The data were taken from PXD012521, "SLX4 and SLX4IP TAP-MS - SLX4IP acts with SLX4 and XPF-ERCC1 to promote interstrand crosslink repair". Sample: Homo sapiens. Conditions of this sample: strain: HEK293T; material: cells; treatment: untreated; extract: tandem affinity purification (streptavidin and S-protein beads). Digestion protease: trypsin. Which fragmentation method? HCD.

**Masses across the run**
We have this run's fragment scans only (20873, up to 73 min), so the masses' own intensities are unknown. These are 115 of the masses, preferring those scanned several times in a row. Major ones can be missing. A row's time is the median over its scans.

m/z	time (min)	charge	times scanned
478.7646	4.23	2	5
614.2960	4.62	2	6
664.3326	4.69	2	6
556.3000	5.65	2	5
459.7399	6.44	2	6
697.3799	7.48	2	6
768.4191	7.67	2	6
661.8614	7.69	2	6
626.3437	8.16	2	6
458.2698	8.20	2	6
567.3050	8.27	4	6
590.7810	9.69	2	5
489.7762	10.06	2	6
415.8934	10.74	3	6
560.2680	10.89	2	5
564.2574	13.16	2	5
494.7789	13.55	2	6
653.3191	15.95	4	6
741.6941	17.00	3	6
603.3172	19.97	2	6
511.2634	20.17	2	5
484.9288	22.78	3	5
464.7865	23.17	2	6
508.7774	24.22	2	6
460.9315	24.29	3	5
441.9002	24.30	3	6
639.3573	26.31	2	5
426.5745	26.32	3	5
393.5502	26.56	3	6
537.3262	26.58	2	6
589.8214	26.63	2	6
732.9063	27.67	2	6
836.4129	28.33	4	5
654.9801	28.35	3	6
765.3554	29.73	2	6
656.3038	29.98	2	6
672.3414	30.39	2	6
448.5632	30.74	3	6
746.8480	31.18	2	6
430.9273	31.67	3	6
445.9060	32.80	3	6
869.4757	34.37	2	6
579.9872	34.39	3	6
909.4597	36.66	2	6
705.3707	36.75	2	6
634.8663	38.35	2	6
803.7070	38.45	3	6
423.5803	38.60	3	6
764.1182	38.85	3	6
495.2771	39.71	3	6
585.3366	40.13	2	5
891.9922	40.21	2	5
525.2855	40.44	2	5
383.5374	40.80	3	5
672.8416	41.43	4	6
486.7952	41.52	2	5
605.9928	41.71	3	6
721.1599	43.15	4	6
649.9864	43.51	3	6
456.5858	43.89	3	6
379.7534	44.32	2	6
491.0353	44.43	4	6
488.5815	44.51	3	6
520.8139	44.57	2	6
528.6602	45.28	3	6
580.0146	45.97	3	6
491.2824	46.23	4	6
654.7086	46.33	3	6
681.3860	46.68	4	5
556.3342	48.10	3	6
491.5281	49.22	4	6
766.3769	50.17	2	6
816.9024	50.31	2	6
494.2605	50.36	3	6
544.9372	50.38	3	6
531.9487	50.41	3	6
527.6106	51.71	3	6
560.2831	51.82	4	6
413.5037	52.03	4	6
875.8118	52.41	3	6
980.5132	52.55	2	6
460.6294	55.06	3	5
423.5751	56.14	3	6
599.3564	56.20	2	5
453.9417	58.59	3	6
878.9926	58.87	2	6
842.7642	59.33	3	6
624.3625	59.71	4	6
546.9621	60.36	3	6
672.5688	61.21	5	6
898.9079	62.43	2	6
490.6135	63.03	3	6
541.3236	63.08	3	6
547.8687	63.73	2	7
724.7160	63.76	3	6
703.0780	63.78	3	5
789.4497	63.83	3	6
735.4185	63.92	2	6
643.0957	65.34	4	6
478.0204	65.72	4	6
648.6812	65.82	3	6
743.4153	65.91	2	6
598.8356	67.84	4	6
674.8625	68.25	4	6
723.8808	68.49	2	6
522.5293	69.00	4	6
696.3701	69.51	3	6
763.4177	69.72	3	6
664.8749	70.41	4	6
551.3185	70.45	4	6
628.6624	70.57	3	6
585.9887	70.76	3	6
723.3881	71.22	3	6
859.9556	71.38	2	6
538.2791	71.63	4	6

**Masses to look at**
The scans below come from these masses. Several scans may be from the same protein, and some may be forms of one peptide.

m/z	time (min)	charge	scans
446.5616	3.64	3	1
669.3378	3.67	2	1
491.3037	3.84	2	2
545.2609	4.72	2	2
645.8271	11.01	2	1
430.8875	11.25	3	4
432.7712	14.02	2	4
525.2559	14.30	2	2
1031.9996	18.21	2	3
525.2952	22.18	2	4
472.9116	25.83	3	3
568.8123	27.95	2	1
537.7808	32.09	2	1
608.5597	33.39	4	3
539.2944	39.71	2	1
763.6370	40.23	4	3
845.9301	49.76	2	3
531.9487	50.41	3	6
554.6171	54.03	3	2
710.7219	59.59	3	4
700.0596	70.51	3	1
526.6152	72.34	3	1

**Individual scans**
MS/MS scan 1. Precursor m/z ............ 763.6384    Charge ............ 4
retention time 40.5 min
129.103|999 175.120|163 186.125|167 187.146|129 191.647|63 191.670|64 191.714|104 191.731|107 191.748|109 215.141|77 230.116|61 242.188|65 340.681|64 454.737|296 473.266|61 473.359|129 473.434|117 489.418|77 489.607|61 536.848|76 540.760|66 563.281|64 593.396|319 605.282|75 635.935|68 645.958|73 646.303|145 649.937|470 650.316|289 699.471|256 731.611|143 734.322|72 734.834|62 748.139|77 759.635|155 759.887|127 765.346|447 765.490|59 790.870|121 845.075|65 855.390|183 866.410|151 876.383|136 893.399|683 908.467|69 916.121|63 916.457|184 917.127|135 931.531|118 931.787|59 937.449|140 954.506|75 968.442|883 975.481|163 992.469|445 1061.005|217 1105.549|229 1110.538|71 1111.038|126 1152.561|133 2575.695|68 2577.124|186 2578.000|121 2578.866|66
Peak annotations:
y1: 175.120
b2: 242.188
y5 2+: 340.681
y7 2+: 454.737
y9 2+: 540.760
y10 2+: 605.282
y16 3+: 645.958
y25 4+: 731.611
y12 2+: 734.322
y13 2+: 790.870
y14 2+: 855.390
y7: 908.467
b8: 931.531
y24 3+: 937.449
y16 2+: 968.442
y18 2+: 1061.005
y19 2+: 1110.538
y19 2+ iso1: 1111.038
Proposed sequence: KLTLTQM[+15.9949]VGKPEELEEEGDVEEGYRR
Conf.: 0.90
Source protein: DNA repair endonuclease XPF (ERCC4, Q92889)
Looks chimeric with: KKKPPVSPPLLLVQDSETTGR (3+, m/z 764.12): y5 563.281, y6 650.316, y7 765.346, y8 893.399, y9 992.469

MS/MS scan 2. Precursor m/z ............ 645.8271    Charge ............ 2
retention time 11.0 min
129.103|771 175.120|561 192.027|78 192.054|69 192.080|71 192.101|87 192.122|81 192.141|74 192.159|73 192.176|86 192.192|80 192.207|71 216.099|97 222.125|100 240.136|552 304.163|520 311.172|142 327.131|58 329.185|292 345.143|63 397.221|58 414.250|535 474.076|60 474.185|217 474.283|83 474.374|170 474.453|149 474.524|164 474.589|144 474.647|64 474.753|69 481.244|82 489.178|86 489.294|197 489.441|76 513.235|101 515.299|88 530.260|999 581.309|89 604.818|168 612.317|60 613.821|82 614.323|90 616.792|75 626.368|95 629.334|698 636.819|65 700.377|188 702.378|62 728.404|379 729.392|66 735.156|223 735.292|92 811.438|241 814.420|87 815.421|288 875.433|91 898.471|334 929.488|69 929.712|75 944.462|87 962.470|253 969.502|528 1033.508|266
Peak annotations:
y1: 175.120
b2-H2O: 240.136
y2: 304.163
b3-H2O: 311.172
b3: 329.185
y4-NH3: 513.235
y4: 530.260
y10 2+: 581.309
y5-NH3: 612.317
y5: 629.334
p-H2O 2+: 636.819
y6: 728.404
y7-CH4SO: 811.438
y7: 875.433
y8-CH4SO: 898.471
y8-H2O: 944.462
y8: 962.470
y9: 1033.508
Proposed sequence: EKASM[+15.9949]VVPEER
Conf.: 0.99
Source protein: DNA repair endonuclease XPF (ERCC4, Q92889)

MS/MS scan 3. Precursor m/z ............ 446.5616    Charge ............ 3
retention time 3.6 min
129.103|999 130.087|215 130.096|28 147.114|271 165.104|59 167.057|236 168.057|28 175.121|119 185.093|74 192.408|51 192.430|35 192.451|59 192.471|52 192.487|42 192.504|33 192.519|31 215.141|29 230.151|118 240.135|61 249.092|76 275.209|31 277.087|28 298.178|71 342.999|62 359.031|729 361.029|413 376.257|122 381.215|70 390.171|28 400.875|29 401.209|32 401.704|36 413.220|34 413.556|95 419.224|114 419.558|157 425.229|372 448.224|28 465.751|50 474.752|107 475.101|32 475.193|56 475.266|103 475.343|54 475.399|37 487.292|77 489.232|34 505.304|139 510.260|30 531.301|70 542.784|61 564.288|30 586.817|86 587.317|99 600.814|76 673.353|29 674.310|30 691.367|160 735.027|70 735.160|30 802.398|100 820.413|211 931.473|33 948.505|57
Peak annotations:
y1-H2O: 129.103
y1-NH3: 130.087
y1: 147.114
a2: 249.092
y2: 275.209
b2: 277.087
y3: 376.257
b3: 390.171
y7-H2O 2+: 401.704
p-CH4SO 3+: 425.229
y8-H2O 2+: 465.751
y8 2+: 474.752
y4-H2O: 487.292
y4: 505.304
y9 2+: 531.301
y10-H2O 2+: 586.817
y10-H2O 2+ iso1: 587.317
y6-H2O: 673.353
y6: 691.367
y7-H2O: 802.398
y7: 820.413
y8-NH3: 931.473
y8: 948.505
Proposed sequence: M[+15.9949]EIKEGEETKK
Conf.: 0.99
Source protein: DNA repair endonuclease XPF (ERCC4, Q92889)

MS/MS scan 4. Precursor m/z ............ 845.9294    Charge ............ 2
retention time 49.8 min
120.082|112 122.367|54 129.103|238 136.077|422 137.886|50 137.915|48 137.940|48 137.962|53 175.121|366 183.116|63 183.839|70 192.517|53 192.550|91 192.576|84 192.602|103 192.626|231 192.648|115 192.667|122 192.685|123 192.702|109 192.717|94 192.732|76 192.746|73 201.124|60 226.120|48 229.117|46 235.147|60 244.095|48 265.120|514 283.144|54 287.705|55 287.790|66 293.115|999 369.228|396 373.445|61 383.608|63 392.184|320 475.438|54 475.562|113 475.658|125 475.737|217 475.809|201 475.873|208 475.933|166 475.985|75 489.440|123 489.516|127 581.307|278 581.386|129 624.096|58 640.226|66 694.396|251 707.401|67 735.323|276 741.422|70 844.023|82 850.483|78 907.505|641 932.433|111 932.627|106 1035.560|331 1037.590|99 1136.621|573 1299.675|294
Peak annotations:
imm F: 120.082
imm Y: 136.077
y1: 175.121
internal EV-CO: 201.124
internal EV: 229.117
a2: 265.120
b2: 293.115
b3: 392.184
y5: 581.307
y6: 694.396
y8: 850.483
y9: 907.505
y10: 1035.560
y11: 1136.621
y12: 1299.675
Proposed sequence: YEVYTQGGVIFATSR
Conf.: 0.99
Source protein: DNA repair endonuclease XPF (ERCC4, Q92889)

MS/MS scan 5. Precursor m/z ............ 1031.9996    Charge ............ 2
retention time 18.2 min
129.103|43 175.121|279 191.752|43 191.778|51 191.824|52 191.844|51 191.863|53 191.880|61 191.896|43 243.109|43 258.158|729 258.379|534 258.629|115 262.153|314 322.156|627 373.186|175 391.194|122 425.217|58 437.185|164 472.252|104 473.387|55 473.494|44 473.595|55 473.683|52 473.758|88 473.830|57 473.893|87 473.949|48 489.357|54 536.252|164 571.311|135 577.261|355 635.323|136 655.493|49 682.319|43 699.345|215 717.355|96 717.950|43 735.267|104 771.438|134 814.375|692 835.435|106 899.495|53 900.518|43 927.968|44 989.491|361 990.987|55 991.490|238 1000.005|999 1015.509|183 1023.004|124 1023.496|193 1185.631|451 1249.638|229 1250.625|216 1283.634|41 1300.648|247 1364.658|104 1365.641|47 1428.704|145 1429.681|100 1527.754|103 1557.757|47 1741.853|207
Peak annotations:
y1: 175.121
internal GGQ: 243.109
y2-CH4SO: 258.158
y2: 322.156
y3-CH4SO: 373.186
b5-NH3: 425.217
y3: 437.185
y4-CH4SO: 472.252
y4: 536.252
y5: 635.323
b7-NH3: 682.319
b7: 699.345
y7-CH4SO: 771.438
b8: 814.375
y7: 835.435
p-CH4SO 2+: 1000.005
p-H2O 2+: 1023.004
p-NH3 2+: 1023.496
y11-CH4SO: 1185.631
y11: 1249.638
y12: 1364.658
b15: 1527.754
y14-CH4SO: 1557.757
b17: 1741.853
Proposed sequence: KAGGQEQN[+0.9840]GTQQSIVVDM[+15.9949]R
Conf.: 0.90
Source protein: DNA repair endonuclease XPF (ERCC4, Q92889)

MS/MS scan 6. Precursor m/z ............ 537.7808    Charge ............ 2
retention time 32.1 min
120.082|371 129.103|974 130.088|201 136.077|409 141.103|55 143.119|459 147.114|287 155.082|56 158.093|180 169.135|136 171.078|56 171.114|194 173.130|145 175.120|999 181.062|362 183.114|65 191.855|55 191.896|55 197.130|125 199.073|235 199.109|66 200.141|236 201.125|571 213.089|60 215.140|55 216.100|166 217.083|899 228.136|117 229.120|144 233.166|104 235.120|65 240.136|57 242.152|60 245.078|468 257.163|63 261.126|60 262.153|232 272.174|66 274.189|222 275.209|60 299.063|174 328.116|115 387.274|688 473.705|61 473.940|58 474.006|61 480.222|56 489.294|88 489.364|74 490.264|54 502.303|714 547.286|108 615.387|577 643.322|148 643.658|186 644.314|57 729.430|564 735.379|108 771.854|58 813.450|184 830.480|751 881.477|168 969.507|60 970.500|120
Peak annotations:
y1-NH3: 158.093
y1: 175.120
internal NL-CO: 200.141
internal LD-CO: 201.125
internal TN: 216.100
a2: 217.083
internal NL: 228.136
internal LD: 229.120
b2: 245.078
y2-NH3: 257.163
y2: 274.189
b3-H2O: 328.116
y3: 387.274
y4: 502.303
y5: 615.387
y6: 729.430
y7-NH3: 813.450
y7: 830.480
Proposed sequence: DETNLDLVR
Conf.: 0.99
Source protein: DNA repair endonuclease XPF (ERCC4, Q92889)

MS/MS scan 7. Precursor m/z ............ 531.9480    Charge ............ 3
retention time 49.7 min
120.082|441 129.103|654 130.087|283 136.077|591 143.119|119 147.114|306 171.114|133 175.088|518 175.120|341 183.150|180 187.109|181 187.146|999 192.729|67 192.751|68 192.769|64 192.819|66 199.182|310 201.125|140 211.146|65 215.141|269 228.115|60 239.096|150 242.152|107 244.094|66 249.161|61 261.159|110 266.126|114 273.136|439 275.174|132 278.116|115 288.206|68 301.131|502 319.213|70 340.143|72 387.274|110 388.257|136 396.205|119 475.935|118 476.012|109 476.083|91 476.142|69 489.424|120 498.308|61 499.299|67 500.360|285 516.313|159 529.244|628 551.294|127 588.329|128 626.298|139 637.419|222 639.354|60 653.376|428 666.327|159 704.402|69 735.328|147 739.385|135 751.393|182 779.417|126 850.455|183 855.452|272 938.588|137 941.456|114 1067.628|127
Peak annotations:
y1-H2O: 129.103
y1-NH3: 130.087
imm Y: 136.077
y1: 147.114
y2-NH3: 201.125
internal LGA: 242.152
a2: 273.136
y3: 275.174
b2: 301.131
y4: 388.257
b3-H2O: 396.205
y5: 516.313
b4: 529.244
b5: 626.298
y6: 653.376
b6: 739.385
y7: 855.452
b7: 941.456
Proposed sequence: HYLDPLW[+15.9949]HQLGAK
Conf.: 0.90
Source protein: DNA repair endonuclease XPF (ERCC4, Q92889)

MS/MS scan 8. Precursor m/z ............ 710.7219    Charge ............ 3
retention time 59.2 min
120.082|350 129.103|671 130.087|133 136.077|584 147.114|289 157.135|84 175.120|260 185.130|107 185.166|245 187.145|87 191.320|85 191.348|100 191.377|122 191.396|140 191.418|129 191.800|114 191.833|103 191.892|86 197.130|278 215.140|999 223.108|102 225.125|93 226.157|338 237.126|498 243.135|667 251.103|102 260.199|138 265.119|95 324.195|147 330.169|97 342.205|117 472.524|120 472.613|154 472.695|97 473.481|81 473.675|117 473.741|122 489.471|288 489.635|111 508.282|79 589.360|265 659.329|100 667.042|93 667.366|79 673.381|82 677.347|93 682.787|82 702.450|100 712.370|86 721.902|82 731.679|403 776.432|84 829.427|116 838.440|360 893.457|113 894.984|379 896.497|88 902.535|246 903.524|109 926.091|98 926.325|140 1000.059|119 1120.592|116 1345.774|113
Peak annotations:
y1-H2O: 129.103
y1-NH3: 130.087
y1: 147.114
a2: 215.140
b2-H2O: 225.125
b2: 243.135
y2: 260.199
b3-H2O: 324.195
internal LES: 330.169
b3: 342.205
y5: 589.360
y11 2+: 673.381
y6: 702.450
y14-H2O 2+: 829.427
y14 2+: 838.440
y15 2+: 894.984
y8: 902.535
y9: 1120.592
Proposed sequence: ELVLESNPKW[+31.9898]EALTEVLK
Conf.: 0.90
Source protein: DNA repair endonuclease XPF (ERCC4, Q92889)

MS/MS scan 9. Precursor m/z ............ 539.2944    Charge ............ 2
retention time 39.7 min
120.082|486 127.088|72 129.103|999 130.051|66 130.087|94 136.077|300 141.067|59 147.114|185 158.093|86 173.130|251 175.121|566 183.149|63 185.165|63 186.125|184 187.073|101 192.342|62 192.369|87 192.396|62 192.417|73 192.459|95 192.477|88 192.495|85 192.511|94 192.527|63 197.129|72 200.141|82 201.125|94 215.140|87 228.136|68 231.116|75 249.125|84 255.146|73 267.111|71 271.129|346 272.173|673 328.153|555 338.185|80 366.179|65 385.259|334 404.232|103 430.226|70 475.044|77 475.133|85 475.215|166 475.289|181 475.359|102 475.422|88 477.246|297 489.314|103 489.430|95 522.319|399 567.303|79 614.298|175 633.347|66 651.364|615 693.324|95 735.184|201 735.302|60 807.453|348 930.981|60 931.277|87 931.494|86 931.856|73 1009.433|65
Peak annotations:
y1-NH3: 158.093
y1: 175.121
y2-NH3: 255.146
b2: 271.129
y2: 272.173
b3: 328.153
internal VEH: 366.179
y3: 385.259
y7 2+: 404.232
internal EHLP: 477.246
y4: 522.319
y5-H2O: 633.347
y5: 651.364
b6: 693.324
y7: 807.453
Proposed sequence: [+27.9949]-IEGVEHLPR
Conf.: 0.90
Source protein: DNA repair endonuclease XPF (ERCC4, Q92889)

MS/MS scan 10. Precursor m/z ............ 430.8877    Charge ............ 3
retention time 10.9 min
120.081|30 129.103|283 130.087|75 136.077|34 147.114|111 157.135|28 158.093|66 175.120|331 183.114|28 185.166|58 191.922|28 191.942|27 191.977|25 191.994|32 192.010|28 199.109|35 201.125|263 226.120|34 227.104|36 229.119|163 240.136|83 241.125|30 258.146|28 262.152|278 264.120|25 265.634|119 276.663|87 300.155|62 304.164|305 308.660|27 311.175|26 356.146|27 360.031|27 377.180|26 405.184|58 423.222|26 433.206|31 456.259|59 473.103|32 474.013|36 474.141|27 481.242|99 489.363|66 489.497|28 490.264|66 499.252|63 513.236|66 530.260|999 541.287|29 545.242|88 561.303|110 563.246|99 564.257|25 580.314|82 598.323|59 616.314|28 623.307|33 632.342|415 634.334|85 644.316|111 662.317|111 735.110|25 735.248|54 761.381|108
The same neutral mass as scan 2, at another charge and at about the same time. The peaks in common include scan 2's y1, y2 and y4.
Peak annotations:
y1-NH3: 158.093
y1: 175.120
internal PE-CO: 199.109
internal PE: 227.104
b2-H2O: 240.136
b2: 258.146
y4 2+: 265.634
y2: 304.164
b3-H2O: 311.175
internal PEE: 356.146
internal ASM[+15.9949]V: 405.184
y3: 433.206
b5-CH4SO: 499.252
y4-NH3: 513.236
y4: 530.260
b5-H2O: 545.242
b5: 563.246
b6-CH4SO: 598.323
b6-H2O: 644.316
b6: 662.317
b7: 761.381
Proposed sequence: EKASM[+15.9949]VVPEER
Conf.: 0.99
Source protein: DNA repair endonuclease XPF (ERCC4, Q92889)
Looks chimeric with: VEAALDSR (2+, m/z 430.73): b2 229.119, y2 262.152, b3 300.155, y3 377.180, y4 490.264, y5 561.303, y6 632.342

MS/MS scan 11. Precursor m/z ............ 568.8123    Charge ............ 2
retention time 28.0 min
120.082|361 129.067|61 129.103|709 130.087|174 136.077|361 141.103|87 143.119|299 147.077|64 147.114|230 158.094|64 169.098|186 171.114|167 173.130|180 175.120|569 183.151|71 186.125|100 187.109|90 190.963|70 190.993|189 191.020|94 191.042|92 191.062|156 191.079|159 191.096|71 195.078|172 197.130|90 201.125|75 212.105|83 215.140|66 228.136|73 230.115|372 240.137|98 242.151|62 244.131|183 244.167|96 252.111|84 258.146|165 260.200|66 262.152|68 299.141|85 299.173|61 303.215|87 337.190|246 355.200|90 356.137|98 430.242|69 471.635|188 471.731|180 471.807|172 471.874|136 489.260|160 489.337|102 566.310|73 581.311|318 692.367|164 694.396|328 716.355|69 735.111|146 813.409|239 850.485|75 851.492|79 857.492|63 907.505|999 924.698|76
Against scan 4, the neutral mass is about 554.23 Da lighter. Shared peaks include that scan's y1, y5, y6, y8 and y9.
Peak annotations:
imm F: 120.082
y1-NH3: 158.094
y1: 175.120
b2-H2O: 212.105
b2: 230.115
y2: 262.152
y5: 581.311
y6: 694.396
y8: 850.485
y8 iso1: 851.492
y9: 907.505
Proposed sequence: TQGGVIFATSR
Conf.: 0.99
Source protein: DNA repair endonuclease XPF (ERCC4, Q92889)

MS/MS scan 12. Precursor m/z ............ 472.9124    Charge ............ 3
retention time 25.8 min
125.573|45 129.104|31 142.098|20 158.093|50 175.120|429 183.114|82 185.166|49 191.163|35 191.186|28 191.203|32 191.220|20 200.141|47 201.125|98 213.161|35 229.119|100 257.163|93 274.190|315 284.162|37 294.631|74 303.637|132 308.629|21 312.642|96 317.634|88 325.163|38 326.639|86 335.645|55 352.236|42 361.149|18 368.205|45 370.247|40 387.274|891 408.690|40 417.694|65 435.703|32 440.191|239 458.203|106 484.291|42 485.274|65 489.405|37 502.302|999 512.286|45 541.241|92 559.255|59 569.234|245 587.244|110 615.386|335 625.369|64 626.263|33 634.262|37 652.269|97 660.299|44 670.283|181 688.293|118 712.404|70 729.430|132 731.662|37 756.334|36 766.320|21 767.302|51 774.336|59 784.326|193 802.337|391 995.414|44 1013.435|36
Against scan 6, this peptide measures about 342.17 Da heavier. Shared peaks include scan 6's y1, y2, y3, y4, y5 and y6. Shifted by that mass: that scan's b2 to 587.244 (b5 here).
Peak annotations:
y1-NH3: 158.093
y1: 175.120
internal LV-CO: 185.166
internal LD-CO: 201.125
internal LV: 213.161
internal LD: 229.119
y2-NH3: 257.163
y2: 274.190
b3-H2O: 325.163
b6-H2O 2+: 335.645
y3-NH3: 370.247
y3: 387.274
b4-H2O: 440.191
b4: 458.203
y4-H2O: 484.291
y4-NH3: 485.274
y4: 502.302
a5: 559.255
b5-H2O: 569.234
b5: 587.244
y5: 615.386
a6: 660.299
b6-H2O: 670.283
b6: 688.293
y6-NH3: 712.404
y6: 729.430
b7-H2O: 784.326
b7: 802.337
Proposed sequence: EGRDETNLDLVR
Conf.: 0.99
Source protein: DNA repair endonuclease XPF (ERCC4, Q92889)

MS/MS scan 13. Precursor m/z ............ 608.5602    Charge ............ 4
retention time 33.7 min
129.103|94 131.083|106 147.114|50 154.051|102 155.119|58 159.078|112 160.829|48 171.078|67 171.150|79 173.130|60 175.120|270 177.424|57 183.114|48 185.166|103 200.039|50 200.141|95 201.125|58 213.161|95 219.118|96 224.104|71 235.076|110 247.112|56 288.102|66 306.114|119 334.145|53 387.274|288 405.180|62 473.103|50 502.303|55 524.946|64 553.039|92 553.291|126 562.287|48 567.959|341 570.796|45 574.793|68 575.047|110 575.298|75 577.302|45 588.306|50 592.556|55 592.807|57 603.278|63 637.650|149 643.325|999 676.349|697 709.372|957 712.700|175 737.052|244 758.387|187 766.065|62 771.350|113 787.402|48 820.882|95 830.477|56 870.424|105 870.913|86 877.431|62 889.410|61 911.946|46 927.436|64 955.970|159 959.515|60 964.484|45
Against scan 12, the neutral mass is about 1014.50 Da heavier. The peaks in common include scan 12's y1, y3 and y4.
Peak annotations:
a2: 131.083
b2: 159.078
y1: 175.120
internal LV-CO: 185.166
internal LV: 213.161
internal M[+15.9949]V-CO: 219.118
internal SM[+15.9949]: 235.076
internal M[+15.9949]V: 247.112
b3-H2O: 288.102
b3: 306.114
internal SM[+15.9949]V: 334.145
y3: 387.274
b4: 405.180
y4: 502.303
y13 3+: 524.946
y14 3+: 567.959
p-CH4SO 4+: 592.556
p-CH4SO 4+ iso1: 592.807
y16 3+: 643.325
y17 3+: 676.349
y18 3+: 709.372
y19 3+: 758.387
y20 3+: 787.402
y7: 830.477
y16-NH3 2+: 955.970
y8: 959.515
y16 2+: 964.484
Proposed sequence: ASM[+15.9949]VVPEEREGRDETNLDLVR
Conf.: 0.99
Source protein: DNA repair endonuclease XPF (ERCC4, Q92889)

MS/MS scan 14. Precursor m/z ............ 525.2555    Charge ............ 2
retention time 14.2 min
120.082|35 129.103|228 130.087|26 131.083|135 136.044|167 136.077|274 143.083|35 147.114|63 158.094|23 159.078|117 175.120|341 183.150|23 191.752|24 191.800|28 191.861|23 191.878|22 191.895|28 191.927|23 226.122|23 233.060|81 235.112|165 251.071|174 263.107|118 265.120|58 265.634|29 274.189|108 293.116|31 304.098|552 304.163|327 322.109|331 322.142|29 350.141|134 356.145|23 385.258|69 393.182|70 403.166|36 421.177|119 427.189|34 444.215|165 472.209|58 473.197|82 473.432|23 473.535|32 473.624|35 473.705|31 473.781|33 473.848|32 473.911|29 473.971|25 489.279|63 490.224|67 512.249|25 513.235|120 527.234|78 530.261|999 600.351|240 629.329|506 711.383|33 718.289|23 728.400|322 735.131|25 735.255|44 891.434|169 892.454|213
Compared with scan 2, the neutral mass is about 241.14 Da lighter. The peaks in common include scan 2's y1, y2, y4, y5 and y6.
Peak annotations:
a2: 131.083
y1-NH3: 158.094
b2: 159.078
y1: 175.120
internal SM[+31.9898]-H2O: 233.060
internal M[+31.9898]V-CO: 235.112
internal SM[+31.9898]: 251.071
internal M[+31.9898]V: 263.107
y4 2+: 265.634
b3-H2O: 304.098
y2: 304.163
b3: 322.109
internal SM[+31.9898]V: 350.141
internal PEE: 356.145
a4: 393.182
b4-H2O: 403.166
b4: 421.177
y4-H2O: 512.249
y4-NH3: 513.235
y4: 530.261
y5: 629.329
y6: 728.400
y7: 891.434
Proposed sequence: ASM[+31.9898]VVPEER
Conf.: 0.90
Source protein: DNA repair endonuclease XPF (ERCC4, Q92889)

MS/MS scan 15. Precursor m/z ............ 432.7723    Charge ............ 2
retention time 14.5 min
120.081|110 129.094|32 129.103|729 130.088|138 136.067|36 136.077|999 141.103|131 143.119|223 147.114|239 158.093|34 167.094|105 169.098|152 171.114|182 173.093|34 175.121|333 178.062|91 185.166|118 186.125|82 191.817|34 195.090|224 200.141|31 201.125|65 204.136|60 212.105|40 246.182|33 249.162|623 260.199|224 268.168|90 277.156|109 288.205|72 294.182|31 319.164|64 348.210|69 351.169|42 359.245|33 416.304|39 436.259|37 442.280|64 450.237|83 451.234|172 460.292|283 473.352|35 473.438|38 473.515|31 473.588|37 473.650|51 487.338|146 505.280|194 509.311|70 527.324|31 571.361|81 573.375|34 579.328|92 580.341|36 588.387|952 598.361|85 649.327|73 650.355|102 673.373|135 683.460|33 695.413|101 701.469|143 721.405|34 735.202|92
Peak annotations:
y1-H2O: 129.103
y1-NH3: 130.088
imm Y: 136.077
y1: 147.114
a2: 249.162
b2: 277.156
y3: 416.304
internal TALR: 442.280
y4: 487.338
y5-NH3: 571.361
y5: 588.387
y6-H2O: 683.460
y6: 701.469
Proposed sequence: YLTALRK
Conf.: 0.98
Source protein: DNA repair endonuclease XPF (ERCC4, Q92889)

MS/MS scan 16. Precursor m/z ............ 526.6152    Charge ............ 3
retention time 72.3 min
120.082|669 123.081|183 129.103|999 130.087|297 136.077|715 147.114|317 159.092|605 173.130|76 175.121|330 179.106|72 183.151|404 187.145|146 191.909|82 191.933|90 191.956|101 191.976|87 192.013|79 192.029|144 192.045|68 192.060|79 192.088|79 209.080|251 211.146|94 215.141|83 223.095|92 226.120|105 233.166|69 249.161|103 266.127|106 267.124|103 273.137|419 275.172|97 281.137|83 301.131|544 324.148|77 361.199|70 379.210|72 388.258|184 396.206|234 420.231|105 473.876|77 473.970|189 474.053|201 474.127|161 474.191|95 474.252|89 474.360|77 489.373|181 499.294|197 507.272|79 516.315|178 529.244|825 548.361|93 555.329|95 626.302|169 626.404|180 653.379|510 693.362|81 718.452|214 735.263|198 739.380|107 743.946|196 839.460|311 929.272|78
Against scan 7, this peptide measures about 16.00 Da lighter. Recurring here: that scan's b4, b5, b6, y1, y3, y4, y5 and y6. Shifted by that mass: that scan's y7 to 839.460.
Peak annotations:
y1-H2O: 129.103
y1-NH3: 130.087
imm Y: 136.077
y1: 147.114
imm W: 159.092
internal PL-CO: 183.151
internal PL: 211.146
internal HQ: 266.127
a2: 273.137
y3: 275.172
b2: 301.131
internal WH: 324.148
internal HQL: 379.210
y4: 388.258
b3-H2O: 396.206
y7 2+: 420.231
y5-NH3: 499.294
y5: 516.315
b4: 529.244
b5: 626.302
y6: 653.379
b6: 739.380
y7: 839.460
Proposed sequence: HYLDPLWHQLGAK
Conf.: 0.99
Source protein: DNA repair endonuclease XPF (ERCC4, Q92889)

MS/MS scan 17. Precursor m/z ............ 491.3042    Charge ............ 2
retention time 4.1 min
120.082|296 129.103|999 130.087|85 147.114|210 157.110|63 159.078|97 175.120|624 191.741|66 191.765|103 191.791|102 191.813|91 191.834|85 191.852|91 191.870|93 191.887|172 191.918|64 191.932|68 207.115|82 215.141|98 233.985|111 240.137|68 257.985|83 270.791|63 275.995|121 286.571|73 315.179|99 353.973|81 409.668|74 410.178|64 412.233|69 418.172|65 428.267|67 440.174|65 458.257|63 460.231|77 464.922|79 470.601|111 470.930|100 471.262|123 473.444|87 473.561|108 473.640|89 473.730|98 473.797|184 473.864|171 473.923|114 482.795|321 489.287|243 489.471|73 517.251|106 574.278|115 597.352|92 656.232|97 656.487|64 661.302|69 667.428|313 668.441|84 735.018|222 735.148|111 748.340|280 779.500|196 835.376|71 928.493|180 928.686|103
Peak annotations:
y1-H2O: 157.110
b2: 159.078
y1: 175.120
b3: 315.179
b4: 412.233
p-NH3 2+: 482.795
b6: 597.352
y6: 667.428
Proposed sequence: ASRPGKPLR
Conf.: 0.95
Source protein: DNA repair endonuclease XPF (ERCC4, Q92889)
Looks chimeric with: FSSSGGGGGGGR (2+, m/z 491.72): y6 460.231, y7 517.251, y9 661.302, y10 748.340, y11 835.376

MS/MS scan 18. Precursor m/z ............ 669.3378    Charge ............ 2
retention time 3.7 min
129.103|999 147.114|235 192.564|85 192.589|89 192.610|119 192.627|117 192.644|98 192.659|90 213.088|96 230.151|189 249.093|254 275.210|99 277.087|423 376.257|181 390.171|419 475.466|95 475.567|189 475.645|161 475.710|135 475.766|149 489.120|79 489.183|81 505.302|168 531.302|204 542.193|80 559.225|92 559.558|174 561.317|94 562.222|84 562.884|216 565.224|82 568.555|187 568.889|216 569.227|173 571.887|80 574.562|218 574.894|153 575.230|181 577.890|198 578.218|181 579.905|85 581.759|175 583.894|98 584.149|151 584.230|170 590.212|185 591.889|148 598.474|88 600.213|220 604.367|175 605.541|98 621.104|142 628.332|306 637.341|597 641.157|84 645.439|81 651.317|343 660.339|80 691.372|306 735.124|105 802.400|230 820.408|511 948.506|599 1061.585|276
The same neutral mass as scan 3, in a different charge state and at about the same time. Recurring here: that scan's y1, y2, y3, y4, y6, y7, y8 and y9 2+.
Peak annotations:
y1-H2O: 129.103
y1: 147.114
b2-CH4SO: 213.088
a2: 249.093
y2: 275.210
b2: 277.087
y3: 376.257
b3: 390.171
y4: 505.302
y9 2+: 531.302
p-CH4SO 2+: 637.341
p-H2O 2+: 660.339
y6: 691.372
y7-H2O: 802.400
y7: 820.408
y8: 948.506
y9: 1061.585
Proposed sequence: M[+15.9949]EIKEGEETKK
Conf.: 0.99
Source protein: DNA repair endonuclease XPF (ERCC4, Q92889)

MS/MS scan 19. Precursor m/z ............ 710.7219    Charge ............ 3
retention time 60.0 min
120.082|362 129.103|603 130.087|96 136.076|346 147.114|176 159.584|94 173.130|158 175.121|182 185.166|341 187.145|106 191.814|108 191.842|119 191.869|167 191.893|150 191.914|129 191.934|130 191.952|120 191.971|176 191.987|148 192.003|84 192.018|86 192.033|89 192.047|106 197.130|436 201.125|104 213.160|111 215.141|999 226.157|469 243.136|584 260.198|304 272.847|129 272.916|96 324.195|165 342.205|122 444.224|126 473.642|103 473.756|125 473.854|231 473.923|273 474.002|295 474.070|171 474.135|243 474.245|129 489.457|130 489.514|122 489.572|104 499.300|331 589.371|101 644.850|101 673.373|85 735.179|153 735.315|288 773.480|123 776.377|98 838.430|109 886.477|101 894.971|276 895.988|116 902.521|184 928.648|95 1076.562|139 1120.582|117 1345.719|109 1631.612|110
Same precursor as scan 8. The peaks in common include scan 8's b3, y1, y2, y8, y9, y11 2+, y14 2+ and y15 2+.
Peak annotations:
y1-H2O: 129.103
y1-NH3: 130.087
y1: 147.114
a2: 215.141
b2: 243.136
y2: 260.198
b3-H2O: 324.195
b3: 342.205
internal PKW[+31.9898]: 444.224
y11 2+: 673.373
y7: 773.480
y14 2+: 838.430
y15-NH3 2+: 886.477
y15 2+: 894.971
y8: 902.521
y9: 1120.582
y11: 1345.719
Proposed sequence: ELVLESNPKW[+31.9898]EALTEVLK
Conf.: 0.90
Source protein: DNA repair endonuclease XPF (ERCC4, Q92889)

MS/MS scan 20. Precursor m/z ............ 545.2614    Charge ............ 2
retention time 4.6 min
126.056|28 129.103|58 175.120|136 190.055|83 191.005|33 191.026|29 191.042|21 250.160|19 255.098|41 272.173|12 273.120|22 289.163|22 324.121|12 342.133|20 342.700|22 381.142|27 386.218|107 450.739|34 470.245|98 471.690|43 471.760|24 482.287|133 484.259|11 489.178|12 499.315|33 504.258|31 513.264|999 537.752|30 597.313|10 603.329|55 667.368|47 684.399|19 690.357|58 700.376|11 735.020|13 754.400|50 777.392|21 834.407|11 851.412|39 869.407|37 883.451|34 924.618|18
Peak annotations:
y1: 175.120
b1: 190.055
y4 2+: 250.160
b2-CH4SO: 255.098
internal SGQ: 273.120
b3-CH4SO: 342.133
y6 2+: 342.700
y7 2+: 386.218
y8 2+: 450.739
y4-NH3: 482.287
y4: 499.315
p-CH4SO 2+: 513.264
y6-NH3: 667.368
y6: 684.399
y7-NH3: 754.400
b8-CH4SO: 851.412
y8-NH3: 883.451
Proposed sequence: [+42.0106]-M[+15.9949]ESGQPARR
Conf.: 0.99
Source protein: DNA repair endonuclease XPF (ERCC4, Q92889)

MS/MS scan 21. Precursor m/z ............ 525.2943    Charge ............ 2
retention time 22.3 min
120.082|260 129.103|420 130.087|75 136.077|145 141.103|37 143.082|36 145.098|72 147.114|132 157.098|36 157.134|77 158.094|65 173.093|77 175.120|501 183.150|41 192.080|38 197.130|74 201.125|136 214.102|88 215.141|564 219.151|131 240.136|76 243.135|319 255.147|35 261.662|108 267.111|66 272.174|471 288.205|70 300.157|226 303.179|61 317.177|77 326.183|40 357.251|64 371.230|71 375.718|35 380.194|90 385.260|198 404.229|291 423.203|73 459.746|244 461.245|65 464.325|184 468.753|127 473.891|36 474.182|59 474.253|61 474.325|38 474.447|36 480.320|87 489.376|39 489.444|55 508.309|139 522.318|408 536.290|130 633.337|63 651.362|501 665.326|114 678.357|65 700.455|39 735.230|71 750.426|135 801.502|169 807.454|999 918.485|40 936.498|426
Compared with scan 9, this peptide measures about 28.00 Da lighter. Recurring here: scan 9's y1, y2, y3, y4, y5, y7 and y7 2+. Moved by the same mass: scan 9's b2 to 243.135, b3 to 300.157, b6 to 665.326.
Peak annotations:
internal GV-CO: 129.103
internal GV: 157.098
y1-NH3: 158.094
y1: 175.120
a2: 215.141
b2: 243.135
y2-NH3: 255.147
y4 2+: 261.662
internal EH: 267.111
y2: 272.174
b3: 300.157
y5-H2O 2+: 317.177
y5 2+: 326.183
y6 2+: 375.718
internal EHL: 380.194
y3: 385.260
y7 2+: 404.229
internal GVEH: 423.203
y8-H2O 2+: 459.746
y8 2+: 468.753
y4: 522.318
y5: 651.362
b6: 665.326
y6: 750.426
y7: 807.454
y8-H2O: 918.485
y8: 936.498
Proposed sequence: IEGVEHLPR
Conf.: 0.99
Source protein: DNA repair endonuclease XPF (ERCC4, Q92889)

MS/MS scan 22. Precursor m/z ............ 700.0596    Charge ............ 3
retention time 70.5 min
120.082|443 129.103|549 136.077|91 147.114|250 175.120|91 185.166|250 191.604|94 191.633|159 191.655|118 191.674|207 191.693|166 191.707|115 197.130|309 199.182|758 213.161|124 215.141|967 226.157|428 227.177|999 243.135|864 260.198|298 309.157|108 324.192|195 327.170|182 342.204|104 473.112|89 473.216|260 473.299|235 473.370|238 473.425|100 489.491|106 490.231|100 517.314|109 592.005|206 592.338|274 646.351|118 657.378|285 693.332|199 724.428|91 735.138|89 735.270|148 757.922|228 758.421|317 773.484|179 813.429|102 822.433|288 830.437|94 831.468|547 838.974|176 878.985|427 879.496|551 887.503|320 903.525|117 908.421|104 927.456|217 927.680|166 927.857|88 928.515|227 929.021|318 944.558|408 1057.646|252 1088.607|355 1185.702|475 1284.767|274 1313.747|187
Against scan 8, the neutral mass is about 31.99 Da lighter. Shared peaks include scan 8's b2, b3, y1 and y2. Shifted by that mass, divided by the ion's charge: that scan's y9 to 1088.607, y11 2+ to 657.378, y14 2+ to 822.433, y15 2+ to 878.985.
Peak annotations:
y1-H2O: 129.103
y1: 147.114
a2: 215.141
b2: 243.135
y2: 260.198
b3-H2O: 324.192
b3: 342.204
y11 2+: 657.378
y13 2+: 757.922
y13 2+ iso1: 758.421
y7: 773.484
y14-H2O 2+: 813.429
y14 2+: 822.433
y15 2+: 878.985
y16 2+: 928.515
y16 2+ iso1: 929.021
y9: 1088.607
y11: 1313.747
Proposed sequence: ELVLESNPKWEALTEVLK
Conf.: 0.99
Source protein: DNA repair endonuclease XPF (ERCC4, Q92889)
Looks chimeric with: LLVPTQYVGAIIGKEGATIR (3+, m/z 700.42): y1 175.120, b2 227.177, y5 517.314, y8 831.468, y9 944.558, y10 1057.646, y12 1185.702, y13 1284.767

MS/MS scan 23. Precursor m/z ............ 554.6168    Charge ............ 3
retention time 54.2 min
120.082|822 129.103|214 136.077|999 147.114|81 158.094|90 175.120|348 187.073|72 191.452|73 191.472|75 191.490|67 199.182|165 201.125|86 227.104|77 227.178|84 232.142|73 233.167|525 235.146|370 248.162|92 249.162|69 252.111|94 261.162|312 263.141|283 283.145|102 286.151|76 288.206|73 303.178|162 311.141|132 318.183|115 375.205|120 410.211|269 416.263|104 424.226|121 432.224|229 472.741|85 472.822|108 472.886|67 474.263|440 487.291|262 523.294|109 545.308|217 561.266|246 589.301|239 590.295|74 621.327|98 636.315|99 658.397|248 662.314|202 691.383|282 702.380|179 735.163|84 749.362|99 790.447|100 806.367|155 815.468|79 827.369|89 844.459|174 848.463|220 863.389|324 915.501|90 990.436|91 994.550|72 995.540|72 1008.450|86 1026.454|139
Peak annotations:
imm F: 120.082
imm Y: 136.077
y1-NH3: 158.094
y1: 175.120
internal LI-CO: 199.182
internal LI: 227.178
internal FL-CO: 233.167
a2: 235.146
internal FL: 261.162
b2: 263.141
internal YF-CO: 283.145
y2-NH3: 286.151
y2: 303.178
internal YF: 311.141
b3: 410.211
internal YFL: 424.226
y3: 432.224
b4: 523.294
y4: 561.266
y5: 662.314
y7: 806.367
y8: 863.389
y9-H2O: 1008.450
y9: 1026.454
Proposed sequence: VYFLIYGGSTEEQR
Conf.: 0.99
Source protein: DNA repair endonuclease XPF (ERCC4, Q92889)

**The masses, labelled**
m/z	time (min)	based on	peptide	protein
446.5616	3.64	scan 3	M[+15.9949]EIKEGEETKK	ERCC4
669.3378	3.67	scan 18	M[+15.9949]EIKEGEETKK	ERCC4
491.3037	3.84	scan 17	ASRPGKPLR	ERCC4
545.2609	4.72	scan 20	[+42.0106]-M[+15.9949]ESGQPARR	ERCC4
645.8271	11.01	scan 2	EKASM[+15.9949]VVPEER	ERCC4
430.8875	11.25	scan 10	EKASM[+15.9949]VVPEER	ERCC4
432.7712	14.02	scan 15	YLTALRK	ERCC4
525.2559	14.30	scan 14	ASM[+31.9898]VVPEER	ERCC4
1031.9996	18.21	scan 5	KAGGQEQN[+0.9840]GTQQSIVVDM[+15.9949]R	ERCC4
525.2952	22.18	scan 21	IEGVEHLPR	ERCC4
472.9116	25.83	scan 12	EGRDETNLDLVR	ERCC4
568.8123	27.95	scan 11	TQGGVIFATSR	ERCC4
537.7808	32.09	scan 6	DETNLDLVR	ERCC4
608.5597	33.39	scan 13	ASM[+15.9949]VVPEEREGRDETNLDLVR	ERCC4
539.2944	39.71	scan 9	[+27.9949]-IEGVEHLPR	ERCC4
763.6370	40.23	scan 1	KLTLTQM[+15.9949]VGKPEELEEEGDVEEGYRR	ERCC4
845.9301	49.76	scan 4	YEVYTQGGVIFATSR	ERCC4
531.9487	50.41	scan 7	HYLDPLW[+15.9949]HQLGAK	ERCC4
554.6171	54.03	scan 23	VYFLIYGGSTEEQR	ERCC4
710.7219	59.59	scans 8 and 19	ELVLESNPKW[+31.9898]EALTEVLK	ERCC4
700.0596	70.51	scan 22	ELVLESNPKWEALTEVLK	ERCC4
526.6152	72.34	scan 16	HYLDPLWHQLGAK	ERCC4

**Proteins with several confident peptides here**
- Scans 1, 2, 3, 4, 5, 6, 7, 8, 9, 10, 11, 12, 13, 14, 15, 16, 17, 18, 19, 20, 21, 22 and 23: 17 peptides of DNA repair endonuclease XPF (ERCC4, Q92889). These scans cover residues 1-9, 78-86, 98-112, 268-280, 361-389, 491-516, 596-625, 636-658 and 671-689 of its 916 residues.